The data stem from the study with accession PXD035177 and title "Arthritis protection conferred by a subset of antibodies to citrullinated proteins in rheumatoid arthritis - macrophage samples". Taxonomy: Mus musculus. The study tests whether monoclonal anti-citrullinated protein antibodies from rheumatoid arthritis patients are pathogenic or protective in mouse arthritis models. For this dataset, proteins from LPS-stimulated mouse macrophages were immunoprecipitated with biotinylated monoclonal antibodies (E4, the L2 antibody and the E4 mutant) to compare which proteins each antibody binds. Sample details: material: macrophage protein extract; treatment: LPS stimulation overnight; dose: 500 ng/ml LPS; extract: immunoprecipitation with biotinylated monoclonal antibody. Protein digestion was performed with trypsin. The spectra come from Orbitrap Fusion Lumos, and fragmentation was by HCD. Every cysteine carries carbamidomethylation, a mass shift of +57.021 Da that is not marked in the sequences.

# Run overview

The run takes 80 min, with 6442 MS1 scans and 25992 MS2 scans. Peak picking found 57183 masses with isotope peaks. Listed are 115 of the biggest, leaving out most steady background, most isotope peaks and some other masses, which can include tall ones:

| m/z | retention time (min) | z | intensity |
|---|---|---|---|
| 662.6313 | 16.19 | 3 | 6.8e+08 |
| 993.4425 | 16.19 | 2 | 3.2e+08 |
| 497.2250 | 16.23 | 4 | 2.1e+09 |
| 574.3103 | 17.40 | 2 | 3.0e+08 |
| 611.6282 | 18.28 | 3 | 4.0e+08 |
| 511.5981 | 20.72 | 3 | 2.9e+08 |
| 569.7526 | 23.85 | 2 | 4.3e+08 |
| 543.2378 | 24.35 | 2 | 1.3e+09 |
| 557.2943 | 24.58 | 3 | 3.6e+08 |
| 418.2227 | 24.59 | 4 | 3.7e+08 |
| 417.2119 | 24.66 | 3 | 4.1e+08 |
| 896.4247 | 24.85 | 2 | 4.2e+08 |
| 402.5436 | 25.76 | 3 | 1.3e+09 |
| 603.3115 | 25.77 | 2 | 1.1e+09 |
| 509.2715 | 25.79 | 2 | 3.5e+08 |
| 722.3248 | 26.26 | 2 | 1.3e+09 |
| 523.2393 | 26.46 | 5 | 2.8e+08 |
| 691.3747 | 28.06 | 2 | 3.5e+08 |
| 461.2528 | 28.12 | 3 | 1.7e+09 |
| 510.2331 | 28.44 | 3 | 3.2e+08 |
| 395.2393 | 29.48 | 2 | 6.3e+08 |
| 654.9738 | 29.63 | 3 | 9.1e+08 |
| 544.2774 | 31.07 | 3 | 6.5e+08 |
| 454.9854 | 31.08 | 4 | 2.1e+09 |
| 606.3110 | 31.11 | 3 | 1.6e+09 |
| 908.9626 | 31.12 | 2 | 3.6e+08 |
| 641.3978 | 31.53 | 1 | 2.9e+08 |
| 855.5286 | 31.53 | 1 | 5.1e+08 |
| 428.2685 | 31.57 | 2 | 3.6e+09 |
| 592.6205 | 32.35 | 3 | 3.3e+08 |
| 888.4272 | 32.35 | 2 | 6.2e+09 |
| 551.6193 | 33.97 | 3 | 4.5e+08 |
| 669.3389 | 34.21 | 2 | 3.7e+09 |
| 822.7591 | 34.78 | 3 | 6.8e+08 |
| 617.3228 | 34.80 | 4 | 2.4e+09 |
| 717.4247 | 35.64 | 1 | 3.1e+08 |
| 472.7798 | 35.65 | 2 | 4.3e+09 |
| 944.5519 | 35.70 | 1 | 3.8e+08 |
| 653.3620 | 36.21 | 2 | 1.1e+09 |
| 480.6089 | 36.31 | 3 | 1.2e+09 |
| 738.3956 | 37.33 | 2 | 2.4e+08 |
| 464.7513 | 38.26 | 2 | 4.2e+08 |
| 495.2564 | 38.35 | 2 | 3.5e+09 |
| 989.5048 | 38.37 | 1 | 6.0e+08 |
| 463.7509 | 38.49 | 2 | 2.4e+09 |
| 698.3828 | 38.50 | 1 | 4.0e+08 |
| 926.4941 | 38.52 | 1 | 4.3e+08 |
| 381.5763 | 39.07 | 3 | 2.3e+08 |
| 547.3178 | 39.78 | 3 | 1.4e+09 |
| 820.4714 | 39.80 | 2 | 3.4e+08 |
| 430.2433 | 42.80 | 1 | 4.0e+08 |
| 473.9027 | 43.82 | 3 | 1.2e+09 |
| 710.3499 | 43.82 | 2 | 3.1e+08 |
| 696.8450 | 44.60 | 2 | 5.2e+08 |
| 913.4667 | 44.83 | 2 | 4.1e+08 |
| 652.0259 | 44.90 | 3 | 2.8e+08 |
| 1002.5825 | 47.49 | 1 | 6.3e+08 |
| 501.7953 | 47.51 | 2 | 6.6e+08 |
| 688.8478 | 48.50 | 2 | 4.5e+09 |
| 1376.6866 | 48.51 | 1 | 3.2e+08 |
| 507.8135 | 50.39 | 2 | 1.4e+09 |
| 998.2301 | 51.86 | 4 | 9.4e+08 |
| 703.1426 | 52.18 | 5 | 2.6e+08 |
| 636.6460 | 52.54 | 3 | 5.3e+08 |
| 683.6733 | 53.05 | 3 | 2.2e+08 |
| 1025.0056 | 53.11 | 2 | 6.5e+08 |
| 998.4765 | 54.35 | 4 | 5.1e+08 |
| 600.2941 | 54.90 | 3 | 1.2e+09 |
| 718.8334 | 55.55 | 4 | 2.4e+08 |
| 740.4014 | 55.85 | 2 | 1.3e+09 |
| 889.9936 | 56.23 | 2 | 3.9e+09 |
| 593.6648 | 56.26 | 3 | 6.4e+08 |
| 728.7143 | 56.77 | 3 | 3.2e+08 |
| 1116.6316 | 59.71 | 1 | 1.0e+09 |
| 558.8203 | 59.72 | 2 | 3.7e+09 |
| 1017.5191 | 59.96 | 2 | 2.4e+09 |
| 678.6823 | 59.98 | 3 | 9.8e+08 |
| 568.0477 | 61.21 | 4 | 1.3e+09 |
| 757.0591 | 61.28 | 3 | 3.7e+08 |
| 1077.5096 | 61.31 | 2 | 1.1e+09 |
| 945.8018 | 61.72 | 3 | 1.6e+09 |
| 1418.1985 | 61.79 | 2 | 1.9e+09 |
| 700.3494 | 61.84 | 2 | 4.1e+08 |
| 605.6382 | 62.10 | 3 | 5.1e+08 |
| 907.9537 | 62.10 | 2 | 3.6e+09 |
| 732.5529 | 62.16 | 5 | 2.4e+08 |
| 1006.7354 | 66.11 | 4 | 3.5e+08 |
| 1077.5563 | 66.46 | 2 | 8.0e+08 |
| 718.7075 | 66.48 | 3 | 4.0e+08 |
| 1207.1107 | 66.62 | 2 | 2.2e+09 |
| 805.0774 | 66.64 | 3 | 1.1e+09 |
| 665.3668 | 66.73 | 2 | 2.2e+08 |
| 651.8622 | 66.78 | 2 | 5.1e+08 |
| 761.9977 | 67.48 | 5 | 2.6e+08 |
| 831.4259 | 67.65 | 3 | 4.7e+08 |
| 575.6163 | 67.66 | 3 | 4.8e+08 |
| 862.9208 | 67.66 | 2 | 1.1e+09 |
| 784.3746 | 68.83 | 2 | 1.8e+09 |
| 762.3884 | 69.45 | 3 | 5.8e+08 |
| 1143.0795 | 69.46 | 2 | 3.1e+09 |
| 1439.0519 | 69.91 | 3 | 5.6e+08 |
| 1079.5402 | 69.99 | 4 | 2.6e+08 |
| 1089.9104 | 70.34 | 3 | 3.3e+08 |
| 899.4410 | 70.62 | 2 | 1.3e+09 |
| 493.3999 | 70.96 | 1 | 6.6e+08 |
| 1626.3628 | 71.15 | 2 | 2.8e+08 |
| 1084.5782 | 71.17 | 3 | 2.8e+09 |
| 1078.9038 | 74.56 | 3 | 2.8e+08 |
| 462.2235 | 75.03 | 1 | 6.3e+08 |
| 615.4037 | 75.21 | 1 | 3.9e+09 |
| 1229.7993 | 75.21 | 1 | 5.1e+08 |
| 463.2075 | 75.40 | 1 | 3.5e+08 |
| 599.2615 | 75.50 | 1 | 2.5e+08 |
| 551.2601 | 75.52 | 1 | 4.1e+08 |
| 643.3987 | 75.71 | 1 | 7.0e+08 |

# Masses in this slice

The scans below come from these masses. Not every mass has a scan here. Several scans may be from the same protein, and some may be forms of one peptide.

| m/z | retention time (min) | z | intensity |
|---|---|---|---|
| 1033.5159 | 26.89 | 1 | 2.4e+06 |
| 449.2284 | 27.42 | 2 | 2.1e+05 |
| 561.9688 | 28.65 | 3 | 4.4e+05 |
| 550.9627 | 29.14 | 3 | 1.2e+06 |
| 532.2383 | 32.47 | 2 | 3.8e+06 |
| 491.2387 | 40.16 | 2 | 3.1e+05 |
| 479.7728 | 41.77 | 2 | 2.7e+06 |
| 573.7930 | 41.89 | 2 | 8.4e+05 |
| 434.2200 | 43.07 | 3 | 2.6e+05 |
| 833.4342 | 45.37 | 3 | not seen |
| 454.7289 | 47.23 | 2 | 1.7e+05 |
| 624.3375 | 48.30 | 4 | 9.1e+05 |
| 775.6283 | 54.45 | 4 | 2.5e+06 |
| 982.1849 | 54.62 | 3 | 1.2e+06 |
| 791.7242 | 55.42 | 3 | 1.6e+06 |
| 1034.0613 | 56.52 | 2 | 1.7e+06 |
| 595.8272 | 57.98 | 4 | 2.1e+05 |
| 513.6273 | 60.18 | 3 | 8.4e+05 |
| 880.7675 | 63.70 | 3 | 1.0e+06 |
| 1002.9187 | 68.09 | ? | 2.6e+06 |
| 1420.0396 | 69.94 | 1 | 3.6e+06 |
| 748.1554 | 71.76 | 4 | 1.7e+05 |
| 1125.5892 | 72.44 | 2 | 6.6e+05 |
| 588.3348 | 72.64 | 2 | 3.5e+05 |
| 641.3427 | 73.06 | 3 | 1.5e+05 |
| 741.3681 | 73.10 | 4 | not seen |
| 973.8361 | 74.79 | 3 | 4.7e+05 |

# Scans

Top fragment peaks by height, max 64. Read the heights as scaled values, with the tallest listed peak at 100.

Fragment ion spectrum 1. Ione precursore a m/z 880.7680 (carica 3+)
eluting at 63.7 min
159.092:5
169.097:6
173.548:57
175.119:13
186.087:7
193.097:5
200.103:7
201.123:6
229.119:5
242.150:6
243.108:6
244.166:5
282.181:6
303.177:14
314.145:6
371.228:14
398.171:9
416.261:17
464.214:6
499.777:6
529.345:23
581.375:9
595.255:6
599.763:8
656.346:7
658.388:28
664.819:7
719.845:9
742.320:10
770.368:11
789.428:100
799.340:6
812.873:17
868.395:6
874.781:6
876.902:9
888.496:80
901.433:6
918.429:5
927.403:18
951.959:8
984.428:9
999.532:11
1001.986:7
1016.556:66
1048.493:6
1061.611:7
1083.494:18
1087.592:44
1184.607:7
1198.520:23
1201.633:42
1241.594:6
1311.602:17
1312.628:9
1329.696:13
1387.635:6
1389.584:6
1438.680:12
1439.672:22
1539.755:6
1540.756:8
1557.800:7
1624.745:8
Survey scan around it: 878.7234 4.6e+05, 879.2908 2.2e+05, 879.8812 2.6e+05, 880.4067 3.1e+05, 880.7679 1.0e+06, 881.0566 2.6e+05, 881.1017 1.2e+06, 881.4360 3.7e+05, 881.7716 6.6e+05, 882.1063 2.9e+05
Interpretation: YKGDMFGQGVDLQNAQVMELLQR (prob. 99%)
Interpreted peaks: {"175.12": "y1", "186.09": "internal GQ", "200.10": "internal AQ", "201.12": "internal DL-CO", "229.12": "internal DL", "242.15": "internal LQ", "243.11": "internal QN", "303.18": "y2", "314.15": "internal QNA", "416.26": "y3", "464.21": "b4", "499.78": "y8-H2O 2+", "529.35": "y4", "595.26": "b5", "599.76": "b11 2+", "656.35": "y11-H2O 2+", "658.39": "y5", "742.32": "b6", "789.43": "y6", "799.34": "b7", "812.87": "b15 2+", "868.40": "b16-NH3 2+", "876.90": "b16 2+", "888.50": "y7", "927.40": "b8", "984.43": "b9", "999.53": "y8-NH3", "1016.56": "y8", "1083.49": "b10", "1087.59": "y9", "1184.61": "y10-NH3", "1198.52": "b11", "1201.63": "y10", "1311.60": "b12", "1329.70": "y11", "1439.67": "b13", "1557.80": "y13", "1624.75": "b15"}

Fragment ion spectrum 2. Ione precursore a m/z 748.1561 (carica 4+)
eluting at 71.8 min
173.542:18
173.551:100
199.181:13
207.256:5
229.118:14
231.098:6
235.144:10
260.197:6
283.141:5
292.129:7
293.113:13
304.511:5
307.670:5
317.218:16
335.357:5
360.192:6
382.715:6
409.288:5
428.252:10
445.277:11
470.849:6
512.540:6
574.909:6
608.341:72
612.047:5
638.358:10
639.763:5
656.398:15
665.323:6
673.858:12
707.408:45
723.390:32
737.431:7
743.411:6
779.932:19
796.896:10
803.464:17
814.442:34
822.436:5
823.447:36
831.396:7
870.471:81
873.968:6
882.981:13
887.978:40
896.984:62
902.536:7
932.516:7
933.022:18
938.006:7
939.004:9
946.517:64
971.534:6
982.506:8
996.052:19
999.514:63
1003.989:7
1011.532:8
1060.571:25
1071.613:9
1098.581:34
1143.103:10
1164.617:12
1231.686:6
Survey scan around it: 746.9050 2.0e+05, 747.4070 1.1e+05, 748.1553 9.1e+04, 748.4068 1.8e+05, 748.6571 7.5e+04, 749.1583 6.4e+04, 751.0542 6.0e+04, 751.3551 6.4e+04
Interpretation: GNKGPLAVTEELHVISFVVEYVYQGLK (prob. 99%)
Interpreted peaks: {"229.12": "internal VE", "231.10": "internal TE", "260.20": "y2", "283.14": "b3-NH3", "292.13": "internal YQ", "293.11": "internal EY", "317.22": "y3", "428.25": "y4-NH3", "445.28": "y4", "608.34": "y5", "638.36": "b7", "673.86": "b13 2+", "707.41": "y6", "723.39": "b14 2+", "737.43": "b8", "779.93": "b15 2+", "814.44": "b16-H2O 2+", "823.45": "b16 2+", "870.47": "y7", "887.98": "b17-H2O 2+", "896.98": "b17 2+", "938.01": "b18-NH3 2+", "946.52": "b18 2+", "996.05": "b19 2+", "999.51": "y8", "1060.57": "b20 2+", "1098.58": "y9"}

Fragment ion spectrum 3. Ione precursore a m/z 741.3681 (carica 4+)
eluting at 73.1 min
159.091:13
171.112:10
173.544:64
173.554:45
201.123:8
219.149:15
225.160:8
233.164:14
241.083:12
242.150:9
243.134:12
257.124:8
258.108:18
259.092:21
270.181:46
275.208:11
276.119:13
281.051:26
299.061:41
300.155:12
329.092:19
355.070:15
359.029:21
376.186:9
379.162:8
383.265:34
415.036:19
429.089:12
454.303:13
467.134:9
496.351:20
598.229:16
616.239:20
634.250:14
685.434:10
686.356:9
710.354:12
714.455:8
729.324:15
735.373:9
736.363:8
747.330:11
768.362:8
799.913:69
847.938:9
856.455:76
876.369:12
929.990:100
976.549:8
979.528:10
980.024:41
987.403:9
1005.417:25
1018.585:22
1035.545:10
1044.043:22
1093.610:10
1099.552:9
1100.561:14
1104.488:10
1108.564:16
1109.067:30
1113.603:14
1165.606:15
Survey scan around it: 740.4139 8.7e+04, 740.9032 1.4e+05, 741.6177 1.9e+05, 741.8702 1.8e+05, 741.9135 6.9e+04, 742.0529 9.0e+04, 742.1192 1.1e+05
Interpretation: EGCSSLLEEVFLDLEQHLNELMTKK (prob. 90%)
Interpreted peaks: {"275.21": "y2", "329.09": "b3-H2O", "376.19": "internal EVF", "616.24": "b6-H2O", "634.25": "b6", "729.32": "b7-H2O", "747.33": "b7", "799.91": "y13 2+", "847.94": "y14-NH3 2+", "856.46": "y14 2+", "876.37": "b8", "929.99": "y15 2+", "976.55": "y8", "979.53": "y16 2+", "987.40": "b9-H2O", "1005.42": "b9", "1044.04": "y17 2+", "1099.55": "y18-H2O 2+", "1104.49": "b10", "1108.56": "y18 2+", "1109.07": "y18 2+ isotope", "1113.60": "y9"}

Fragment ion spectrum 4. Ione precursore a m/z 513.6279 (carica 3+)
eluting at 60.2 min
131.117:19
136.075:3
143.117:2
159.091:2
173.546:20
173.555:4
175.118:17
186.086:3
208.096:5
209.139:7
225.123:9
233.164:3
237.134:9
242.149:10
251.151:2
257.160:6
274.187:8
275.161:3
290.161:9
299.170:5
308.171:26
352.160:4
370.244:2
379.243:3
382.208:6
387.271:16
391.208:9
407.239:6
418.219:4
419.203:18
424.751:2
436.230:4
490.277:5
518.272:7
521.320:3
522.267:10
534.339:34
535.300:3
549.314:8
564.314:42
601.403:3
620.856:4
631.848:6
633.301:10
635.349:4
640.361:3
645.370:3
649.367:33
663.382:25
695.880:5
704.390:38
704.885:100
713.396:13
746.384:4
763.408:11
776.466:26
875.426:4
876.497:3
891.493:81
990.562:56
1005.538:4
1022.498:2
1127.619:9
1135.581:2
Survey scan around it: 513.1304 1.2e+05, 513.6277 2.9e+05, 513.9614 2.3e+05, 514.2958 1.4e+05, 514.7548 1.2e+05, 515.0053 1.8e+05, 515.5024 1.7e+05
Interpretation: IQGLHVDIEFLVR (prob. 99%)
Interpreted peaks: {"175.12": "y1", "186.09": "internal QG", "209.14": "internal HV-CO", "225.12": "b2-NH3", "237.13": "internal HV", "242.15": "b2", "251.15": "internal LH", "257.16": "y2-NH3", "274.19": "y2", "275.16": "b5 2+", "299.17": "b3", "308.17": "internal GLH", "352.16": "internal HVD", "370.24": "y3-NH3", "382.21": "b7 2+", "387.27": "y3", "407.24": "internal GLHV", "436.23": "internal QGLH", "521.32": "a5", "534.34": "y4", "549.31": "b5", "564.31": "y9 2+", "620.86": "y10 2+", "640.36": "y11-H2O 2+", "645.37": "y5-H2O", "649.37": "y11 2+", "663.38": "y5", "704.39": "y12-H2O 2+", "704.89": "y12-NH3 2+", "713.40": "y12 2+", "746.38": "b7-NH3", "763.41": "b7", "776.47": "y6", "876.50": "b8", "891.49": "y7", "990.56": "y8", "1005.54": "b9", "1127.62": "y9", "1135.58": "b10-NH3"}

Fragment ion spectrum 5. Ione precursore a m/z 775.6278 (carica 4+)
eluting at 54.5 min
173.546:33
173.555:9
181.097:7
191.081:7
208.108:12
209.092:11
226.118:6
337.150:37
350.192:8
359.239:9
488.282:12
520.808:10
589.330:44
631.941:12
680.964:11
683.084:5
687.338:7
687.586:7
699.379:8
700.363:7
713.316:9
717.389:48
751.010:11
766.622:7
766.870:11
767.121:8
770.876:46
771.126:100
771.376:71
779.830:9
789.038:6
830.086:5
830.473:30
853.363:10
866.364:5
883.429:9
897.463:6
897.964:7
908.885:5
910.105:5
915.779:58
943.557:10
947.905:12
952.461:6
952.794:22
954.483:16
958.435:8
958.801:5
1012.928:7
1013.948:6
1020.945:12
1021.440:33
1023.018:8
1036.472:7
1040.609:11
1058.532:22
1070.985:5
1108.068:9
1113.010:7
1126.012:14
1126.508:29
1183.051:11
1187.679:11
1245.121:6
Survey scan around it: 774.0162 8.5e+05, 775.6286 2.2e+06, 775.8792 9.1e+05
Interpretation: QPQPCCLVAHNGDRYDFPLLQTELAR at M+1 (prob. 99%)
Interpreted peaks: {"208.11": "b2-H2O", "209.09": "b2-NH3", "226.12": "b2", "337.15": "b3-NH3", "350.19": "y6-H2O 2+", "359.24": "y3", "488.28": "y4", "520.81": "y9 2+", "589.33": "y5", "699.38": "y6-H2O", "700.36": "y6-NH3", "717.39": "y6", "770.88": "precursor-H2O 4+", "771.13": "precursor-NH3 4+", "771.38": "precursor-NH3 4+ isotope", "830.09": "y21 3+", "830.47": "y7", "866.36": "b7-H2O", "883.43": "y22 3+", "897.46": "y15 2+", "897.96": "y15 2+ isotope", "915.78": "y23 3+", "943.56": "y8", "947.91": "b16-NH3 2+", "954.48": "y16 2+", "1020.95": "b17-H2O 2+", "1021.44": "b17-NH3 2+", "1023.02": "y17 2+", "1036.47": "b9-H2O", "1040.61": "y9", "1058.53": "y18 2+", "1108.07": "y19 2+", "1126.01": "b19-H2O 2+", "1126.51": "b19-NH3 2+", "1183.05": "b20-NH3 2+", "1187.68": "y10"}

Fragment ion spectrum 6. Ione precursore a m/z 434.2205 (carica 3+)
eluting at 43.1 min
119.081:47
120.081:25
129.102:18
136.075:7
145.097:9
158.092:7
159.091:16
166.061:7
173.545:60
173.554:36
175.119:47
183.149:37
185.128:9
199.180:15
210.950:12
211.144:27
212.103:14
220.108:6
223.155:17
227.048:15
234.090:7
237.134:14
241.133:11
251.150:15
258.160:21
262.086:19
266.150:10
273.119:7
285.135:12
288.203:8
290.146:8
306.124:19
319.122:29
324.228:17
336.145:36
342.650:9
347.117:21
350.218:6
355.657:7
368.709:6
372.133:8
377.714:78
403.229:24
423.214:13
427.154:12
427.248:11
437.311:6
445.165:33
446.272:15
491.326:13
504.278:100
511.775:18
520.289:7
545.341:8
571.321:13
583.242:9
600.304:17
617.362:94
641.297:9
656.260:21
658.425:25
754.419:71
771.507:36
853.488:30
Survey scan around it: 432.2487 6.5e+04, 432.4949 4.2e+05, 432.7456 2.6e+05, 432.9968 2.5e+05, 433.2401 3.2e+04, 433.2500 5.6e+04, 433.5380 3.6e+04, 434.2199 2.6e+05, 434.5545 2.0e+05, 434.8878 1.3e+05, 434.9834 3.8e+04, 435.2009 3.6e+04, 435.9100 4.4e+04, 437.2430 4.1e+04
Interpretation: TCWVHITLDR (prob. 99%)
Interpreted peaks: {"158.09": "y1-NH3", "159.09": "imm. W", "175.12": "y1", "223.16": "internal HI-CO", "234.09": "a2", "237.13": "internal VH", "251.15": "internal HI", "262.09": "b2", "273.12": "y2-NH3", "290.15": "y2", "319.12": "internal CW-CO", "342.65": "b5 2+", "347.12": "internal CW", "350.22": "internal VHI", "368.71": "y6-H2O 2+", "377.71": "y6 2+", "403.23": "y3", "423.21": "internal WVH", "427.25": "y7 2+", "504.28": "y4", "511.78": "y8-NH3 2+", "520.29": "y8 2+", "583.24": "internal CWVH", "600.30": "y9 2+", "617.36": "y5", "754.42": "y6", "853.49": "y7"}

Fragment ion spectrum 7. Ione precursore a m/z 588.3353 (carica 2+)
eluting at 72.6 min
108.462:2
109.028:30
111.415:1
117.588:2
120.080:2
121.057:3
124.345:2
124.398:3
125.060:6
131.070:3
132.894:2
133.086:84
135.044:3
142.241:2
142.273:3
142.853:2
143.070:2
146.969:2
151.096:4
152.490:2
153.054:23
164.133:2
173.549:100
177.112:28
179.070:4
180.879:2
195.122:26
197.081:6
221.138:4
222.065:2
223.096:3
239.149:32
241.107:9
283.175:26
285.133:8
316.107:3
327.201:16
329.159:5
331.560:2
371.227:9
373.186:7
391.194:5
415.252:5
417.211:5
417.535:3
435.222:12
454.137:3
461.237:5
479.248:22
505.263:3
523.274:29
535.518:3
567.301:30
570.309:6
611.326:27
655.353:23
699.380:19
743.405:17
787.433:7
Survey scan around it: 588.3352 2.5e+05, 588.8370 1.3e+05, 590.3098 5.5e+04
Interpretation: no confident match

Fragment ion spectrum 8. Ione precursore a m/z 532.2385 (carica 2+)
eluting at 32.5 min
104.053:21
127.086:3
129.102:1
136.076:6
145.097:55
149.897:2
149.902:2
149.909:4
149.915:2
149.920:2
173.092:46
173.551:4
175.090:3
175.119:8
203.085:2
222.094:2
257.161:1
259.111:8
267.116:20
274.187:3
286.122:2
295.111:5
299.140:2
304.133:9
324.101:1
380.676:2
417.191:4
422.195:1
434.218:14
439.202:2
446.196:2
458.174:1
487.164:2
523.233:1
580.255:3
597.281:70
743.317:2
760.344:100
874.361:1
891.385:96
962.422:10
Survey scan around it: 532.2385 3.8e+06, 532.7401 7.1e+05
Interpretation: TAMYYCVR (prob. 99%)
Interpreted peaks: {"104.05": "imm. M", "136.08": "imm. Y", "145.10": "a2", "173.09": "b2", "175.09": "internal AM-CO", "175.12": "y1", "203.09": "internal AM", "257.16": "y2-NH3", "267.12": "internal MY-CO", "274.19": "y2", "286.12": "b3-H2O", "295.11": "internal MY", "304.13": "b3", "324.10": "internal YC", "380.68": "y5 2+", "417.19": "y3-NH3", "434.22": "y3", "446.20": "y6 2+", "458.17": "internal MYY", "487.16": "internal YYC", "523.23": "precursor-H2O 2+", "580.26": "y4-NH3", "597.28": "y4", "743.32": "y5-NH3", "760.34": "y5", "874.36": "y6-NH3", "891.39": "y6", "962.42": "y7"}

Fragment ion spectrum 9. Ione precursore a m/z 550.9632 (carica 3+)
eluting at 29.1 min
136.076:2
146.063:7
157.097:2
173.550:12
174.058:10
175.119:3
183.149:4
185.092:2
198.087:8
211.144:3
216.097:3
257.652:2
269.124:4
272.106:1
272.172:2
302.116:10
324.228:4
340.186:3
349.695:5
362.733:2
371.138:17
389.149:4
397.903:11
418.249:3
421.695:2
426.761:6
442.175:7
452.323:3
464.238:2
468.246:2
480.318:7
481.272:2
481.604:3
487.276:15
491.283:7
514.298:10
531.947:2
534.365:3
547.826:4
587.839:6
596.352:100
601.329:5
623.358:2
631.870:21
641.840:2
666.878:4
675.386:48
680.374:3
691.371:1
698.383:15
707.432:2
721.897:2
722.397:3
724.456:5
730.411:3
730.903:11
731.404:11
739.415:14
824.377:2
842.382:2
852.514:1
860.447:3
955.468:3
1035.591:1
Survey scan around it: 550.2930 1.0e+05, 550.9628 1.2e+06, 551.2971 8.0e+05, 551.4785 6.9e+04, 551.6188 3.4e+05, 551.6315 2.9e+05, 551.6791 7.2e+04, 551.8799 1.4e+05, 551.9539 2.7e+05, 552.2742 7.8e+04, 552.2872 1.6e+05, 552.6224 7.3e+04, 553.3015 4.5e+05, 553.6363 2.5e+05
Interpretation: [Acetyl]-MQSAPLEQPAKRPR (prob. 99%)
Interpreted peaks: {"146.06": "a1", "174.06": "b1", "175.12": "y1", "183.15": "internal PL-CO", "198.09": "internal QS-H2O", "211.14": "internal PL", "216.10": "internal QS", "272.17": "y2", "302.12": "b2", "340.19": "internal PLE", "362.73": "y6 2+", "371.14": "b3-H2O", "389.15": "b3", "418.25": "y7-NH3 2+", "426.76": "y7 2+", "442.18": "b4-H2O", "468.25": "internal PLEQ", "491.28": "y8 2+", "547.83": "y9 2+", "587.84": "y10-NH3 2+", "596.35": "y10 2+", "623.36": "y11-NH3 2+", "631.87": "y11 2+", "666.88": "y12-NH3 2+", "675.39": "y12 2+", "707.43": "y6-NH3", "724.46": "y6", "730.41": "y13-H2O 2+", "730.90": "y13-NH3 2+", "731.40": "y13-NH3 2+ isotope", "739.42": "y13 2+", "852.51": "y7"}

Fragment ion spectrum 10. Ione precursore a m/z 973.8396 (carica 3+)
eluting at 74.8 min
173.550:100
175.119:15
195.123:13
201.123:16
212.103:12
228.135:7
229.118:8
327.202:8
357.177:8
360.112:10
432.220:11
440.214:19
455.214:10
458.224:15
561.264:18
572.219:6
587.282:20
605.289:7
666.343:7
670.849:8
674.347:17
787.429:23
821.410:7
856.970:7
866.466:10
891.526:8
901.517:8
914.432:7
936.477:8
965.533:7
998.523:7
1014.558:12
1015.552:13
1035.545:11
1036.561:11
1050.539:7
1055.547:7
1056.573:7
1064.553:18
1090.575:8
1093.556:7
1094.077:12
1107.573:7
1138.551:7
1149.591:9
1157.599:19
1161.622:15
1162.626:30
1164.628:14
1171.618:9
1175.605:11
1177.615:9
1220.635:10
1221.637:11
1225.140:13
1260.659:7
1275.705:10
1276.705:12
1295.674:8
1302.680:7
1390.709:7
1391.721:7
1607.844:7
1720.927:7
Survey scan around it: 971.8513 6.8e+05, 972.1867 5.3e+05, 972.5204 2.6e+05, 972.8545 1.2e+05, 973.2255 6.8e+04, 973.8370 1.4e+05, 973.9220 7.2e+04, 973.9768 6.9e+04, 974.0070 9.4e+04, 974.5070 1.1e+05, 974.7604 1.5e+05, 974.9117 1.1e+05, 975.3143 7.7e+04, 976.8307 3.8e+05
Interpretation: DIQTFPN[Deamidated]GPTQLAEMIFNLLLEEQR at M+1 (prob. 50%); or DIQTFPNGPTQLAEMIFNLLLEEQR at M+2 (prob. 30%); or DIQTFPNGPTQLAEMIFN[Deamidated]LLLEEQR at M+1 (prob. 5%)
The extra dalton could be deamidation or an isotope peak.
Interpreted peaks, assuming the first: {"175.12": "y1", "201.12": "a2", "229.12": "b2", "357.18": "b3", "432.22": "y3", "440.21": "b4-H2O", "458.22": "b4", "561.26": "y4", "587.28": "b5-H2O", "605.29": "b5", "674.35": "y5", "787.43": "y6", "1014.56": "y8", "1157.60": "y20 2+", "1161.62": "y9", "1162.63": "y9 isotope"}

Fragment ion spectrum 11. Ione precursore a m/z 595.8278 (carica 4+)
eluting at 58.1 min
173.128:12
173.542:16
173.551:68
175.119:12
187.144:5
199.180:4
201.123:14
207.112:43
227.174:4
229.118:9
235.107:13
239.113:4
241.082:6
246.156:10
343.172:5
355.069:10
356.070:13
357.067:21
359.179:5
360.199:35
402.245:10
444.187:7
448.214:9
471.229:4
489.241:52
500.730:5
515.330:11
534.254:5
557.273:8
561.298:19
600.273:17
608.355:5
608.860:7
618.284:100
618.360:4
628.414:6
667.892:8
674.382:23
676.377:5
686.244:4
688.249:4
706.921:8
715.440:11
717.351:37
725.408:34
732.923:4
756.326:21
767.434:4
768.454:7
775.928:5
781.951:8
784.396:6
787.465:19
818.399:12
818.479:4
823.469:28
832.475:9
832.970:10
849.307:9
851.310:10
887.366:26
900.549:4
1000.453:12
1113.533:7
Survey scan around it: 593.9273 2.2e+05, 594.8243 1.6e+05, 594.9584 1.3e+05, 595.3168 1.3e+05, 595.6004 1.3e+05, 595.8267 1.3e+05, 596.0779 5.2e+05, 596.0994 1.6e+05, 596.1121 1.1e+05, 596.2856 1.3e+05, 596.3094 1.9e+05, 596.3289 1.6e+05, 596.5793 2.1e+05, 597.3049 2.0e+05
Interpretation: SFGELLHKPLLVDLTVEEGQR (prob. 99%)
Interpreted peaks: {"173.13": "internal TV-CO", "175.12": "y1", "199.18": "internal LL-CO", "201.12": "internal TV", "207.11": "a2", "227.17": "internal LL", "229.12": "internal DL", "235.11": "b2", "343.17": "y3-NH3", "359.18": "y6 2+", "360.20": "y3", "471.23": "y4-H2O", "489.24": "y4", "534.25": "b5", "600.27": "y5-H2O", "618.28": "y5", "618.36": "b11 2+", "667.89": "b12 2+", "717.35": "y6", "725.41": "b13 2+", "781.95": "b14 2+", "784.40": "b7", "818.40": "y7", "823.47": "b15-H2O 2+", "832.48": "b15 2+", "832.97": "b15 2+ isotope"}

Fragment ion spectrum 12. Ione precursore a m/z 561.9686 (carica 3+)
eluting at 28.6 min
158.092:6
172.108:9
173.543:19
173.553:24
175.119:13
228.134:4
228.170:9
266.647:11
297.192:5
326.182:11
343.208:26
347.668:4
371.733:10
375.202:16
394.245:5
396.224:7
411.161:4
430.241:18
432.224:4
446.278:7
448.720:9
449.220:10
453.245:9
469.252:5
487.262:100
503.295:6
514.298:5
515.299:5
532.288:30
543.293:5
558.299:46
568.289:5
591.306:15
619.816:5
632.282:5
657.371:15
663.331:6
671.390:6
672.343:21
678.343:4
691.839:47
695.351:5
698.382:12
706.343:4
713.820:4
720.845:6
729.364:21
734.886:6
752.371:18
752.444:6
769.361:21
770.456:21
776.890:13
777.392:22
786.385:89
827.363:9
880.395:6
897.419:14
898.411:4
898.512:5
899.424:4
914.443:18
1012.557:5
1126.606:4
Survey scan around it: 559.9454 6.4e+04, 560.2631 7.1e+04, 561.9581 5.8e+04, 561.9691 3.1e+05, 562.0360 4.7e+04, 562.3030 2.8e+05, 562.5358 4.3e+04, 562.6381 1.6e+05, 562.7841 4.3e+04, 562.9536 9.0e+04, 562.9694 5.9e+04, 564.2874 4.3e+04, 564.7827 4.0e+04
Interpretation: VKAFGPGLQGGNAGSPAR (prob. 99%)
Interpreted peaks: {"158.09": "y1-NH3", "172.11": "y3 2+", "175.12": "y1", "228.17": "b2", "326.18": "y3-NH3", "343.21": "y3", "396.22": "internal PGLQ", "430.24": "y4", "446.28": "b4", "448.72": "y10-H2O 2+", "449.22": "y10-H2O 2+ isotope", "453.25": "internal PGLQG", "469.25": "y5-H2O", "487.26": "y5", "503.30": "b5", "558.30": "y6", "591.31": "y13 2+", "619.82": "y14 2+", "657.37": "b7", "672.34": "y7", "729.36": "y8", "752.44": "b8-H2O", "769.36": "y9-NH3", "770.46": "b8", "786.39": "y9", "897.42": "y10-NH3", "898.51": "b9", "914.44": "y10", "1012.56": "b11", "1126.61": "b12"}

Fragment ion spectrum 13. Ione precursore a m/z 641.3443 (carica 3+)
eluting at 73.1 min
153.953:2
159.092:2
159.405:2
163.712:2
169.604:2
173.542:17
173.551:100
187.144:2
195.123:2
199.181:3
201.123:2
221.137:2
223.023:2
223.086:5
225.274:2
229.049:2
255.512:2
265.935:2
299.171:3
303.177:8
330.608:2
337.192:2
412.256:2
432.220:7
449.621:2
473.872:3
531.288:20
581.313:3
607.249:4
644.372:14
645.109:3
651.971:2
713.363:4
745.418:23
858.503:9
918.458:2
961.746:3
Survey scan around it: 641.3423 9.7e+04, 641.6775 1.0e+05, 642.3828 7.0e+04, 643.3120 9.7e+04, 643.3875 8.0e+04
Interpretation: QGLIWDFGFLTLVEQR (prob. 99%)
Interpreted peaks: {"159.09": "imm. W", "299.17": "b3", "303.18": "y2", "412.26": "b4", "432.22": "y3", "531.29": "y4", "581.31": "b5-NH3", "644.37": "y5", "713.36": "b6", "745.42": "y6", "858.50": "y7"}

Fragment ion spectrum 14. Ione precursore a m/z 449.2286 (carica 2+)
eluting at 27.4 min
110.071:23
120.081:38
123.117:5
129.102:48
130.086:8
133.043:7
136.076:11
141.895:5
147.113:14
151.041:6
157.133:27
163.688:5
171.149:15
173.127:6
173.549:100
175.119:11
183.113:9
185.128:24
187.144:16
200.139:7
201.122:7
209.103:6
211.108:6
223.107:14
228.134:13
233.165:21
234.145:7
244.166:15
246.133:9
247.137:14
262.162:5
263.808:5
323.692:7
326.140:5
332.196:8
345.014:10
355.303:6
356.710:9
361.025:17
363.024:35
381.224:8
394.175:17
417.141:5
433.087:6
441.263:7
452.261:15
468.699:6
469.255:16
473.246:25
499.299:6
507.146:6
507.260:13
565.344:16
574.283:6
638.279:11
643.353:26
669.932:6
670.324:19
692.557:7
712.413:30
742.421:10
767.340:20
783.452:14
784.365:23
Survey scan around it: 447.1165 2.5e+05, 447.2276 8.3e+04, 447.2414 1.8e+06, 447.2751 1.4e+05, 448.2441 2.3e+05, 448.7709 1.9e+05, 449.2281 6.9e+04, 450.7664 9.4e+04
Interpretation: INYLCSK (prob. 99%)
Interpreted peaks: {"129.10": "y1-H2O", "130.09": "y1-NH3", "133.04": "imm. C(cam)", "136.08": "imm. Y", "147.11": "y1", "200.14": "a2", "211.11": "b2-NH3", "228.13": "b2", "234.15": "y2", "394.18": "y3", "507.26": "y4", "670.32": "y5", "767.34": "y6-NH3", "784.37": "y6"}
Further peaks fit a co-eluting peptide: LAFIAHPK (2+), giving b2 185.13, y2 244.17, b3 332.20, y3 381.22, y4 452.26, y5 565.34, y6 712.41, y7 783.45

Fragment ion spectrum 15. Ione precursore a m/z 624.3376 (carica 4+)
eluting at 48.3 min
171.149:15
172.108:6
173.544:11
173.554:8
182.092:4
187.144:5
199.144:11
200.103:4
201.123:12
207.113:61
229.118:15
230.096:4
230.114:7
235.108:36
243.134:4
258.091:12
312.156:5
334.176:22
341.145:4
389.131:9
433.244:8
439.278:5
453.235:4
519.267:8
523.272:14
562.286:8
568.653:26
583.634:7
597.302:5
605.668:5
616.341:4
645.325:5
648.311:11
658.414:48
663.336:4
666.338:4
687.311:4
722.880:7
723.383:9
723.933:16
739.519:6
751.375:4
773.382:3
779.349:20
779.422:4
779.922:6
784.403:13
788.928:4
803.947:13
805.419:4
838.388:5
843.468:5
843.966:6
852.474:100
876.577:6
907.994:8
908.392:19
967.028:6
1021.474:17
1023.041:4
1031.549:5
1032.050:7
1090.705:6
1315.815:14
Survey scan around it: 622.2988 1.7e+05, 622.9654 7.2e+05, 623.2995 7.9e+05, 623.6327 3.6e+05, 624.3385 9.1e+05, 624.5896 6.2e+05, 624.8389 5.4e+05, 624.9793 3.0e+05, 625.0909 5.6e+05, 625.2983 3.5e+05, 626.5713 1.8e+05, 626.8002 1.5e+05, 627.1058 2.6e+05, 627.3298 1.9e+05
Interpretation: SFVVETQPCMPQTLHRPLILK (prob. 99%)
Interpreted peaks: {"171.15": "internal VV-CO", "187.14": "y3 2+", "199.14": "internal VV", "207.11": "a2", "230.10": "internal PC-CO", "230.11": "internal TQ", "235.11": "b2", "258.09": "internal PC", "334.18": "b3", "389.13": "internal PCM", "433.24": "b4", "439.28": "y11 3+", "562.29": "b5", "568.65": "y14 3+", "645.33": "b6-H2O", "658.41": "y11 2+", "663.34": "b6", "723.93": "y12 2+", "739.52": "y6", "773.38": "b7-H2O", "803.95": "y13 2+", "843.47": "y14-H2O 2+", "843.97": "y14-NH3 2+", "852.47": "y14 2+", "876.58": "y7", "907.99": "y15-NH3 2+", "967.03": "y16 2+", "1023.04": "y17-NH3 2+", "1031.55": "y17 2+", "1032.05": "y17 2+ isotope", "1090.71": "y9", "1315.82": "y11"}
Further peaks fit a co-eluting peptide: EVLEMESAWR (2+), giving b2 229.12, y4 519.27, y5 648.31, y6 779.35, y7 908.39, y8 1021.47

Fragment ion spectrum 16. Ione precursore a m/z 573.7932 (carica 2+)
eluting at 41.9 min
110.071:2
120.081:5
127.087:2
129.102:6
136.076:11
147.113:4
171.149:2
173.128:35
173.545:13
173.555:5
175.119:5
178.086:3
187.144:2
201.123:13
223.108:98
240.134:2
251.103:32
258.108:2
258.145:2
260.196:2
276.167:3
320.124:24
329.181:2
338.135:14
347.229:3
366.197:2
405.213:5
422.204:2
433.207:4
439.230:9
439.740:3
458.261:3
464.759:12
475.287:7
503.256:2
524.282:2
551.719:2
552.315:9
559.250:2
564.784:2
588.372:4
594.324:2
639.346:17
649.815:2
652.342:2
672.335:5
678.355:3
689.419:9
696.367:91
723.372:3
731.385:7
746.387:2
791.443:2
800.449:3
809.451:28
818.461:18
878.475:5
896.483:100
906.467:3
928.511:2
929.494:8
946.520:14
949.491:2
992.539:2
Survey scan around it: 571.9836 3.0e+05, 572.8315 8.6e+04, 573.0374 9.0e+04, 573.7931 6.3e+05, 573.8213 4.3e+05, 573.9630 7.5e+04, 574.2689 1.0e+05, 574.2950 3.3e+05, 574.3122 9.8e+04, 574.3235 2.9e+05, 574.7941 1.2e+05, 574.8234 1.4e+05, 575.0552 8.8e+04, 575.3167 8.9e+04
Interpretation: SYSLGSIYTR (prob. 99%)
Interpreted peaks: {"136.08": "imm. Y", "175.12": "y1", "223.11": "a2", "240.13": "internal SLG-H2O", "251.10": "b2", "258.15": "internal SLG", "276.17": "y2", "320.12": "b3-H2O", "338.14": "b3", "422.20": "y3-NH3", "433.21": "b4-H2O", "439.23": "y3", "439.74": "y8-H2O 2+", "552.32": "y4", "564.78": "precursor-H2O 2+", "639.35": "y5", "678.36": "y6-H2O", "696.37": "y6", "791.44": "y7-H2O", "809.45": "y7", "878.48": "y8-H2O", "896.48": "y8"}
Further peaks fit a co-eluting peptide: SLQETIQSLK (2+), giving y1 147.11, b2 201.12, y2 260.20, b3 329.18, y3 347.23, y4 475.29, y5 588.37, y6 689.42, y7 818.46, y8 946.52

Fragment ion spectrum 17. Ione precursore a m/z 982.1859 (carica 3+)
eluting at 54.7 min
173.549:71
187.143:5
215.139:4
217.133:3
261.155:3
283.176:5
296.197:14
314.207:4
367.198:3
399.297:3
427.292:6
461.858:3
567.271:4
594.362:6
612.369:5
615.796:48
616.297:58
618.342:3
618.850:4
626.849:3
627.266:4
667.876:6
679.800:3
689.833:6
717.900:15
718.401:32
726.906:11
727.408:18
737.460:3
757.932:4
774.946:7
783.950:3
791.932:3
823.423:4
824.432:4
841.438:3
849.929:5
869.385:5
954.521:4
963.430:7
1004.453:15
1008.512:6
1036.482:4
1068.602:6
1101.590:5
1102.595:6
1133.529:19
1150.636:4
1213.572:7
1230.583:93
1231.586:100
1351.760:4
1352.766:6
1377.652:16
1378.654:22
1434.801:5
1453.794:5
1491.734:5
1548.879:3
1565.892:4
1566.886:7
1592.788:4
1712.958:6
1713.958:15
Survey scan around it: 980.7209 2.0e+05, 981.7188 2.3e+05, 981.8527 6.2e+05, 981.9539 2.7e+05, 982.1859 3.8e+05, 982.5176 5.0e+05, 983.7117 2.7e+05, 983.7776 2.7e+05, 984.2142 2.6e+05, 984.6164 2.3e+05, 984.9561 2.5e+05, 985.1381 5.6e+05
Interpretation: NYGLVPEEDITFIKEQIM[Oxidation]GPPITPVK (prob. 60%)
Interpreted peaks: {"718.40": "y13-H2O 2+", "727.41": "y13 2+", "774.95": "y14-H2O 2+", "783.95": "y14 2+", "1068.60": "y10", "1213.57": "b11-H2O", "1231.59": "b11", "1378.65": "b12", "1453.79": "y13", "1491.73": "b13", "1548.88": "y14-H2O", "1566.89": "y14", "1713.96": "y15"}

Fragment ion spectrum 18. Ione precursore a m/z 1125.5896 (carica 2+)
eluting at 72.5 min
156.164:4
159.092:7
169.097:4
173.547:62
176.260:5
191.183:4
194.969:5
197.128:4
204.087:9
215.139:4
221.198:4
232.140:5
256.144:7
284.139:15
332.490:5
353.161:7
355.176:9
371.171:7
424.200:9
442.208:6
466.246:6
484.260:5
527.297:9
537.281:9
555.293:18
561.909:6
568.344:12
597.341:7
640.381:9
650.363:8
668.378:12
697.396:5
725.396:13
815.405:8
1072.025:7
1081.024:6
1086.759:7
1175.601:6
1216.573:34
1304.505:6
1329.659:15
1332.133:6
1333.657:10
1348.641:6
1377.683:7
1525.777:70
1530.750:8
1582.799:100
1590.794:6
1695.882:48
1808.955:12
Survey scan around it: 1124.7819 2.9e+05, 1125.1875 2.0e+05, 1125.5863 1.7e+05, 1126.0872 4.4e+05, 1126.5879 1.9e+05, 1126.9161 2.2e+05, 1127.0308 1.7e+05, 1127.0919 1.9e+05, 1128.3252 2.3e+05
Interpretation: APWSLLGPVLSWQFSSYVGR (prob. 99%)
Interpreted peaks: {"159.09": "imm. W", "169.10": "b2", "197.13": "internal PV", "232.14": "y2", "256.14": "internal PW-CO", "284.14": "internal PW", "353.16": "internal PWS-H2O", "355.18": "b3", "371.17": "internal PWS", "424.20": "b4-H2O", "442.21": "b4", "527.30": "a5", "537.28": "b5-H2O", "555.29": "b5", "597.34": "internal PWSLL", "640.38": "a6", "650.36": "b6-H2O", "668.38": "b6", "725.40": "b7", "815.41": "y7", "1216.57": "y10", "1329.66": "y11", "1525.78": "y13", "1582.80": "y14", "1695.88": "y15", "1808.96": "y16"}

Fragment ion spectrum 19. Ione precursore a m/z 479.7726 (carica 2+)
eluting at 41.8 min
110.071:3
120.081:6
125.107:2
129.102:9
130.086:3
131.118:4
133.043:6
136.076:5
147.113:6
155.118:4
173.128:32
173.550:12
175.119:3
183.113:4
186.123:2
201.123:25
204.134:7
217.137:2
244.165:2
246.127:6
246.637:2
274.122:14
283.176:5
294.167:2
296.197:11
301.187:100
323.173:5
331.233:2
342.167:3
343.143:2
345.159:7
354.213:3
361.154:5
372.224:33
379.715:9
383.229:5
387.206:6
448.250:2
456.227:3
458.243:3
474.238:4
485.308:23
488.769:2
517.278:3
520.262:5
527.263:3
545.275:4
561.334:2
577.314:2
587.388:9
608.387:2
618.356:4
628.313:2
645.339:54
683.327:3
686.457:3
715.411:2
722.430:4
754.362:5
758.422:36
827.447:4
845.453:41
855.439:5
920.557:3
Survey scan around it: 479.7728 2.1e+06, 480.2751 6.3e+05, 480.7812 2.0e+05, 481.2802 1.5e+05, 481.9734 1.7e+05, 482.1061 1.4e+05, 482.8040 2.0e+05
Interpretation: LSLCIAPGK (prob. 99%)
Interpreted peaks: {"129.10": "y1-H2O", "130.09": "y1-NH3", "133.04": "imm. C(cam)", "147.11": "y1", "173.13": "a2", "183.11": "b2-H2O", "186.12": "y2-H2O", "201.12": "b2", "204.13": "y2", "246.13": "internal LC-CO", "274.12": "internal LC", "283.18": "y3-H2O", "296.20": "b3-H2O", "301.19": "y3", "323.17": "y6 2+", "343.14": "internal SLC-H2O", "345.16": "internal CIA", "354.21": "y4-H2O", "361.15": "internal SLC", "372.22": "y4", "379.72": "y7 2+", "387.21": "internal LCI", "456.23": "b4-H2O", "458.24": "internal LCIA", "474.24": "b4", "485.31": "y5", "628.31": "y6-NH3", "645.34": "y6", "758.42": "y7", "827.45": "y8-H2O", "845.45": "y8"}
Further peaks fit a co-eluting peptide: RHPEYAVSVLLR (3+), giving y1 175.12, b2 294.17, b4 520.26, y5 587.39, b5 683.33, y6 686.46, b6 754.36, y8 920.56

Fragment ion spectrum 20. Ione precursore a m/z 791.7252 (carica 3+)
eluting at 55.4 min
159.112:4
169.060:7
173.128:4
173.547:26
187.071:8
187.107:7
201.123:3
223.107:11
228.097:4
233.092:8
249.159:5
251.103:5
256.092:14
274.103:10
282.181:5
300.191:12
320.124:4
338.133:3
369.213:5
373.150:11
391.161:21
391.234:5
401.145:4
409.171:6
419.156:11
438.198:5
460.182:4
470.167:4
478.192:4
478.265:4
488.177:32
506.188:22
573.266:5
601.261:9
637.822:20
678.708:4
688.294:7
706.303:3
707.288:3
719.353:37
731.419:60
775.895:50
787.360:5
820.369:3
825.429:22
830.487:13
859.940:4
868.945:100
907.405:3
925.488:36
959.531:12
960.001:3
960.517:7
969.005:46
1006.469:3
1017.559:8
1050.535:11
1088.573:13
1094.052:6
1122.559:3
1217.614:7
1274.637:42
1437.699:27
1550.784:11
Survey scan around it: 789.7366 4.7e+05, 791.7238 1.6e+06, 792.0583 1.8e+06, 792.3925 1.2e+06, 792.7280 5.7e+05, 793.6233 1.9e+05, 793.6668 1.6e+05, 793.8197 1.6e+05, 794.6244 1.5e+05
Interpretation: EGSYSISVLYGEEEVPRSPFK (prob. 99%)
Interpreted peaks: {"159.11": "internal SV-CO", "169.06": "b2-H2O", "173.13": "internal SI-CO", "187.07": "b2", "187.11": "internal SV", "201.12": "internal SI", "223.11": "internal SY-CO", "233.09": "internal SY-H2O", "251.10": "internal SY", "256.09": "b3-H2O", "274.10": "b3", "282.18": "internal ISV-H2O", "300.19": "internal ISV", "320.12": "internal SYS-H2O", "338.13": "internal SYS", "391.23": "y3", "419.16": "b4-H2O", "478.27": "y4", "506.19": "b5-H2O", "637.82": "y11 2+", "706.30": "b7-H2O", "719.35": "y12 2+", "731.42": "y6", "775.90": "y13 2+", "825.43": "y14 2+", "830.49": "y7", "859.94": "y15-H2O 2+", "868.95": "y15 2+", "925.49": "y16 2+", "959.53": "y8", "960.00": "y17-H2O 2+", "969.01": "y17 2+", "1050.54": "y18 2+", "1088.57": "y9", "1094.05": "y19 2+", "1122.56": "y20 2+", "1217.61": "y10", "1274.64": "y11", "1437.70": "y12", "1550.78": "y13"}

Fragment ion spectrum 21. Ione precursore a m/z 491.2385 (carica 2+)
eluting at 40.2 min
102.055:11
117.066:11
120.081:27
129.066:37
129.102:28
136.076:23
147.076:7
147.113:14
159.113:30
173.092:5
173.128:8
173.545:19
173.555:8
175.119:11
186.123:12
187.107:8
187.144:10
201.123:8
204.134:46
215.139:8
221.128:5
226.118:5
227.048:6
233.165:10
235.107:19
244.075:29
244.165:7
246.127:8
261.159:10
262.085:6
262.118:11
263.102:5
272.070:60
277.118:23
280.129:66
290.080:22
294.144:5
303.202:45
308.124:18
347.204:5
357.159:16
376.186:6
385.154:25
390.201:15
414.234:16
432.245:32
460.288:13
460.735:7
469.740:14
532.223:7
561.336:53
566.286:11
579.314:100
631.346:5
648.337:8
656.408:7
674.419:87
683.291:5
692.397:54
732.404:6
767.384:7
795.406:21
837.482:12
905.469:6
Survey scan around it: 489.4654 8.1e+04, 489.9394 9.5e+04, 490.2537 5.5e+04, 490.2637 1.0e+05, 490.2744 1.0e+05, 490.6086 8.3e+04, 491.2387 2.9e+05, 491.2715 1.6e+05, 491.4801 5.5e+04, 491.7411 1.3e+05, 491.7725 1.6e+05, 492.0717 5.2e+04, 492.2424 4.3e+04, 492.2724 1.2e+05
Interpretation: ECIFEVGK (prob. 99%)
Interpreted peaks: {"102.06": "a1", "120.08": "imm. F", "129.10": "y1-H2O", "147.11": "y1", "186.12": "y2-H2O", "187.11": "y2-NH3", "204.13": "y2", "262.09": "a2", "272.07": "b2-H2O", "290.08": "b2", "303.20": "y3", "376.19": "internal FEV", "385.15": "b3-H2O", "390.20": "internal IFE", "414.23": "y4-H2O", "432.25": "y4", "532.22": "b4-H2O", "579.31": "y5", "692.40": "y6"}

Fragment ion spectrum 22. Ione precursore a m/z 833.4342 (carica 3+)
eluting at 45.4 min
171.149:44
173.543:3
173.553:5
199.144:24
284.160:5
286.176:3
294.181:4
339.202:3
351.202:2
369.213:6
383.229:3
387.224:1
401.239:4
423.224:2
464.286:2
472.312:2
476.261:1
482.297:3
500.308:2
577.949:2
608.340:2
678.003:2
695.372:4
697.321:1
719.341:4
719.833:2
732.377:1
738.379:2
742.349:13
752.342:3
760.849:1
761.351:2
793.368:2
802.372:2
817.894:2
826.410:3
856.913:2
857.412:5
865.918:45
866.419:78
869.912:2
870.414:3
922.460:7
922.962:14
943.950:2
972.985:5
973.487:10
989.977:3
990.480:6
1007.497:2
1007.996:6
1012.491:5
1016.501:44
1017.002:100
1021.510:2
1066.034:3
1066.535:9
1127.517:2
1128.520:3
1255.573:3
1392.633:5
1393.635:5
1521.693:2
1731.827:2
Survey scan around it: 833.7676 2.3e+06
Interpretation: TVPVASVLARDGSDIGWALDTPEK at M+1 (prob. 35%)
Interpreted peaks: {"752.34": "y14 2+", "856.91": "y16-H2O 2+", "857.41": "y16-NH3 2+", "865.92": "y16 2+", "866.42": "y16 2+ isotope", "922.46": "y17 2+", "922.96": "y17 2+ isotope", "1016.50": "y9"}

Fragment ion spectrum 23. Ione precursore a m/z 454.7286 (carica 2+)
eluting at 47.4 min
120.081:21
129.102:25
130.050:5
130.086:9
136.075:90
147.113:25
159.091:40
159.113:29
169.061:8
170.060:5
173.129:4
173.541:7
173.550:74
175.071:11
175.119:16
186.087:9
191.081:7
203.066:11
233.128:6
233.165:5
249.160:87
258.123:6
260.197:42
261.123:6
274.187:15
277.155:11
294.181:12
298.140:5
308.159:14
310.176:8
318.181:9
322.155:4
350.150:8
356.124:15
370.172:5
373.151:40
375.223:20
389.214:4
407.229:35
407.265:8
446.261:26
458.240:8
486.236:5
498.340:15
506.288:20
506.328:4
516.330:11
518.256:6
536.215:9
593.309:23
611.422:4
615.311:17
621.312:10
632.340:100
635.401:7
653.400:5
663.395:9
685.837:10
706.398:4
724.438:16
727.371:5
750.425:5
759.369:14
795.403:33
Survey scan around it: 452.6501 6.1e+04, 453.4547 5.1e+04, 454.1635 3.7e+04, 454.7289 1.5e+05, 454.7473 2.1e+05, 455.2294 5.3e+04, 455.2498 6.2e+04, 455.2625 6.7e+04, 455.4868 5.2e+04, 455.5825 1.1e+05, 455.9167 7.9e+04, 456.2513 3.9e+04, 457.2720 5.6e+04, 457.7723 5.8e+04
Interpretation: DSLWPYK (prob. 85%)
Interpreted peaks: {"129.10": "y1-H2O", "130.09": "y1-NH3", "136.08": "imm. Y", "147.11": "y1", "159.09": "imm. W", "175.07": "a2", "203.07": "b2", "298.14": "b3-H2O", "310.18": "y2", "407.23": "y3", "593.31": "y4", "706.40": "y5"}
Further peaks fit a co-eluting peptide: LYWADLK (2+), giving y2 260.20, b2 277.16, y3 375.22, y4 446.26, y5 632.34, y6 795.40

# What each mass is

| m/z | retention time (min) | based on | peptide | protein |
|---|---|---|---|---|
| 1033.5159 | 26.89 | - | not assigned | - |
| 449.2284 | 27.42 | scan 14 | INYLCSK | Pyhin1 (or a close relative) |
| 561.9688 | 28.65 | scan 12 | VKAFGPGLQGGNAGSPAR | Flna |
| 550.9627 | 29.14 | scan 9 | [Acetyl]-MQSAPLEQPAKRPR | Samhd1 |
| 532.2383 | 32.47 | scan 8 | TAMYYCVR | Anti-lipoteichoic acid heavy chain variable region (Q2VT26) |
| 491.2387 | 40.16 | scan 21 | ECIFEVGK | Trim21 |
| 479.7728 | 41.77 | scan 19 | LSLCIAPGK | Trex1 |
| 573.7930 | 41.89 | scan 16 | SYSLGSIYTR | Trex1 |
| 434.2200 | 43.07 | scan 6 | TCWVHITLDR | Trim21 |
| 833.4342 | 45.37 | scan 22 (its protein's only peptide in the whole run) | TVPVASVLARDGSDIGWALDTPEK at M+1 (only a guess) | Fam83g, if the peptide is right (rests on one peptide) |
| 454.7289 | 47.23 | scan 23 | DSLWPYK | Samhd1 |
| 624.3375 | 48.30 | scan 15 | SFVVETQPCMPQTLHRPLILK | Stat2 |
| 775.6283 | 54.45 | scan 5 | QPQPCCLVAHNGDRYDFPLLQTELAR at M+1 | Trex1 |
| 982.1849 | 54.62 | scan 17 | NYGLVPEEDITFIKEQIM[Oxidation]GPPITPVK (uncertain) | Samhd1, if the peptide is right |
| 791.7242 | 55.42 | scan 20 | EGSYSISVLYGEEEVPRSPFK | Flna |
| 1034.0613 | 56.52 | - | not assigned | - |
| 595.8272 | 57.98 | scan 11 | SFGELLHKPLLVDLTVEEGQR | Map4k4 |
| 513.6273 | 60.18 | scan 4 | IQGLHVDIEFLVR | Stat2 |
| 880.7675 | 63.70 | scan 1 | YKGDMFGQGVDLQNAQVMELLQR | Stat2 |
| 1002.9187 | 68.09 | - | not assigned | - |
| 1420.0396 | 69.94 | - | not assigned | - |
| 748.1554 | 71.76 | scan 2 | GNKGPLAVTEELHVISFVVEYVYQGLK | Stat2 |
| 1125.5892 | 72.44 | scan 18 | APWSLLGPVLSWQFSSYVGR | Stat2 |
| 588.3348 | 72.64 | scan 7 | not assigned | - |
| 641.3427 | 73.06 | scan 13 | QGLIWDFGFLTLVEQR | Stat2 |
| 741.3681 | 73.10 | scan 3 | EGCSSLLEEVFLDLEQHLNELMTKK | Exoc3 |
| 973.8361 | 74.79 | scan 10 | DIQTFPN[Deamidated]GPTQLAEMIFNLLLEEQR at M+1 (uncertain) | Stat2 |

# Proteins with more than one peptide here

- Scans 1, 2, 4, 10, 13, 15 and 18: 7 peptides of Signal transducer and activator of transcription (Stat2, Q3UDU1). These scans cover residues 92-116, 148-160, 288-310, 315-335, 393-408, 415-441 and 489-508 of its 931 residues.
- Scans 5, 16 and 19: 3 peptides of Three-prime repair exonuclease 1 (Trex1, Q91XB0). These scans cover residues 67-75, 115-140 and 176-185 of its 314 residues.
- Scans 6 and 21: 2 peptides of E3 ubiquitin-protein ligase TRIM21 (Trim21, Q62191). These scans cover residues 42-49 and 288-297 of its 470 residues.
- Scans 9 and 23: 2 peptides of Deoxynucleoside triphosphate triphosphohydrolase SAMHD1 (Samhd1, Q60710). These scans cover residues 32-45 and 314-320 of its 658 residues. Scan 17 may belong here too.
- Scans 12 and 20: 2 peptides of Filamin-A (Flna, Q8BTM8). These scans cover residues 1070-1087 and 1516-1536 of its 2647 residues.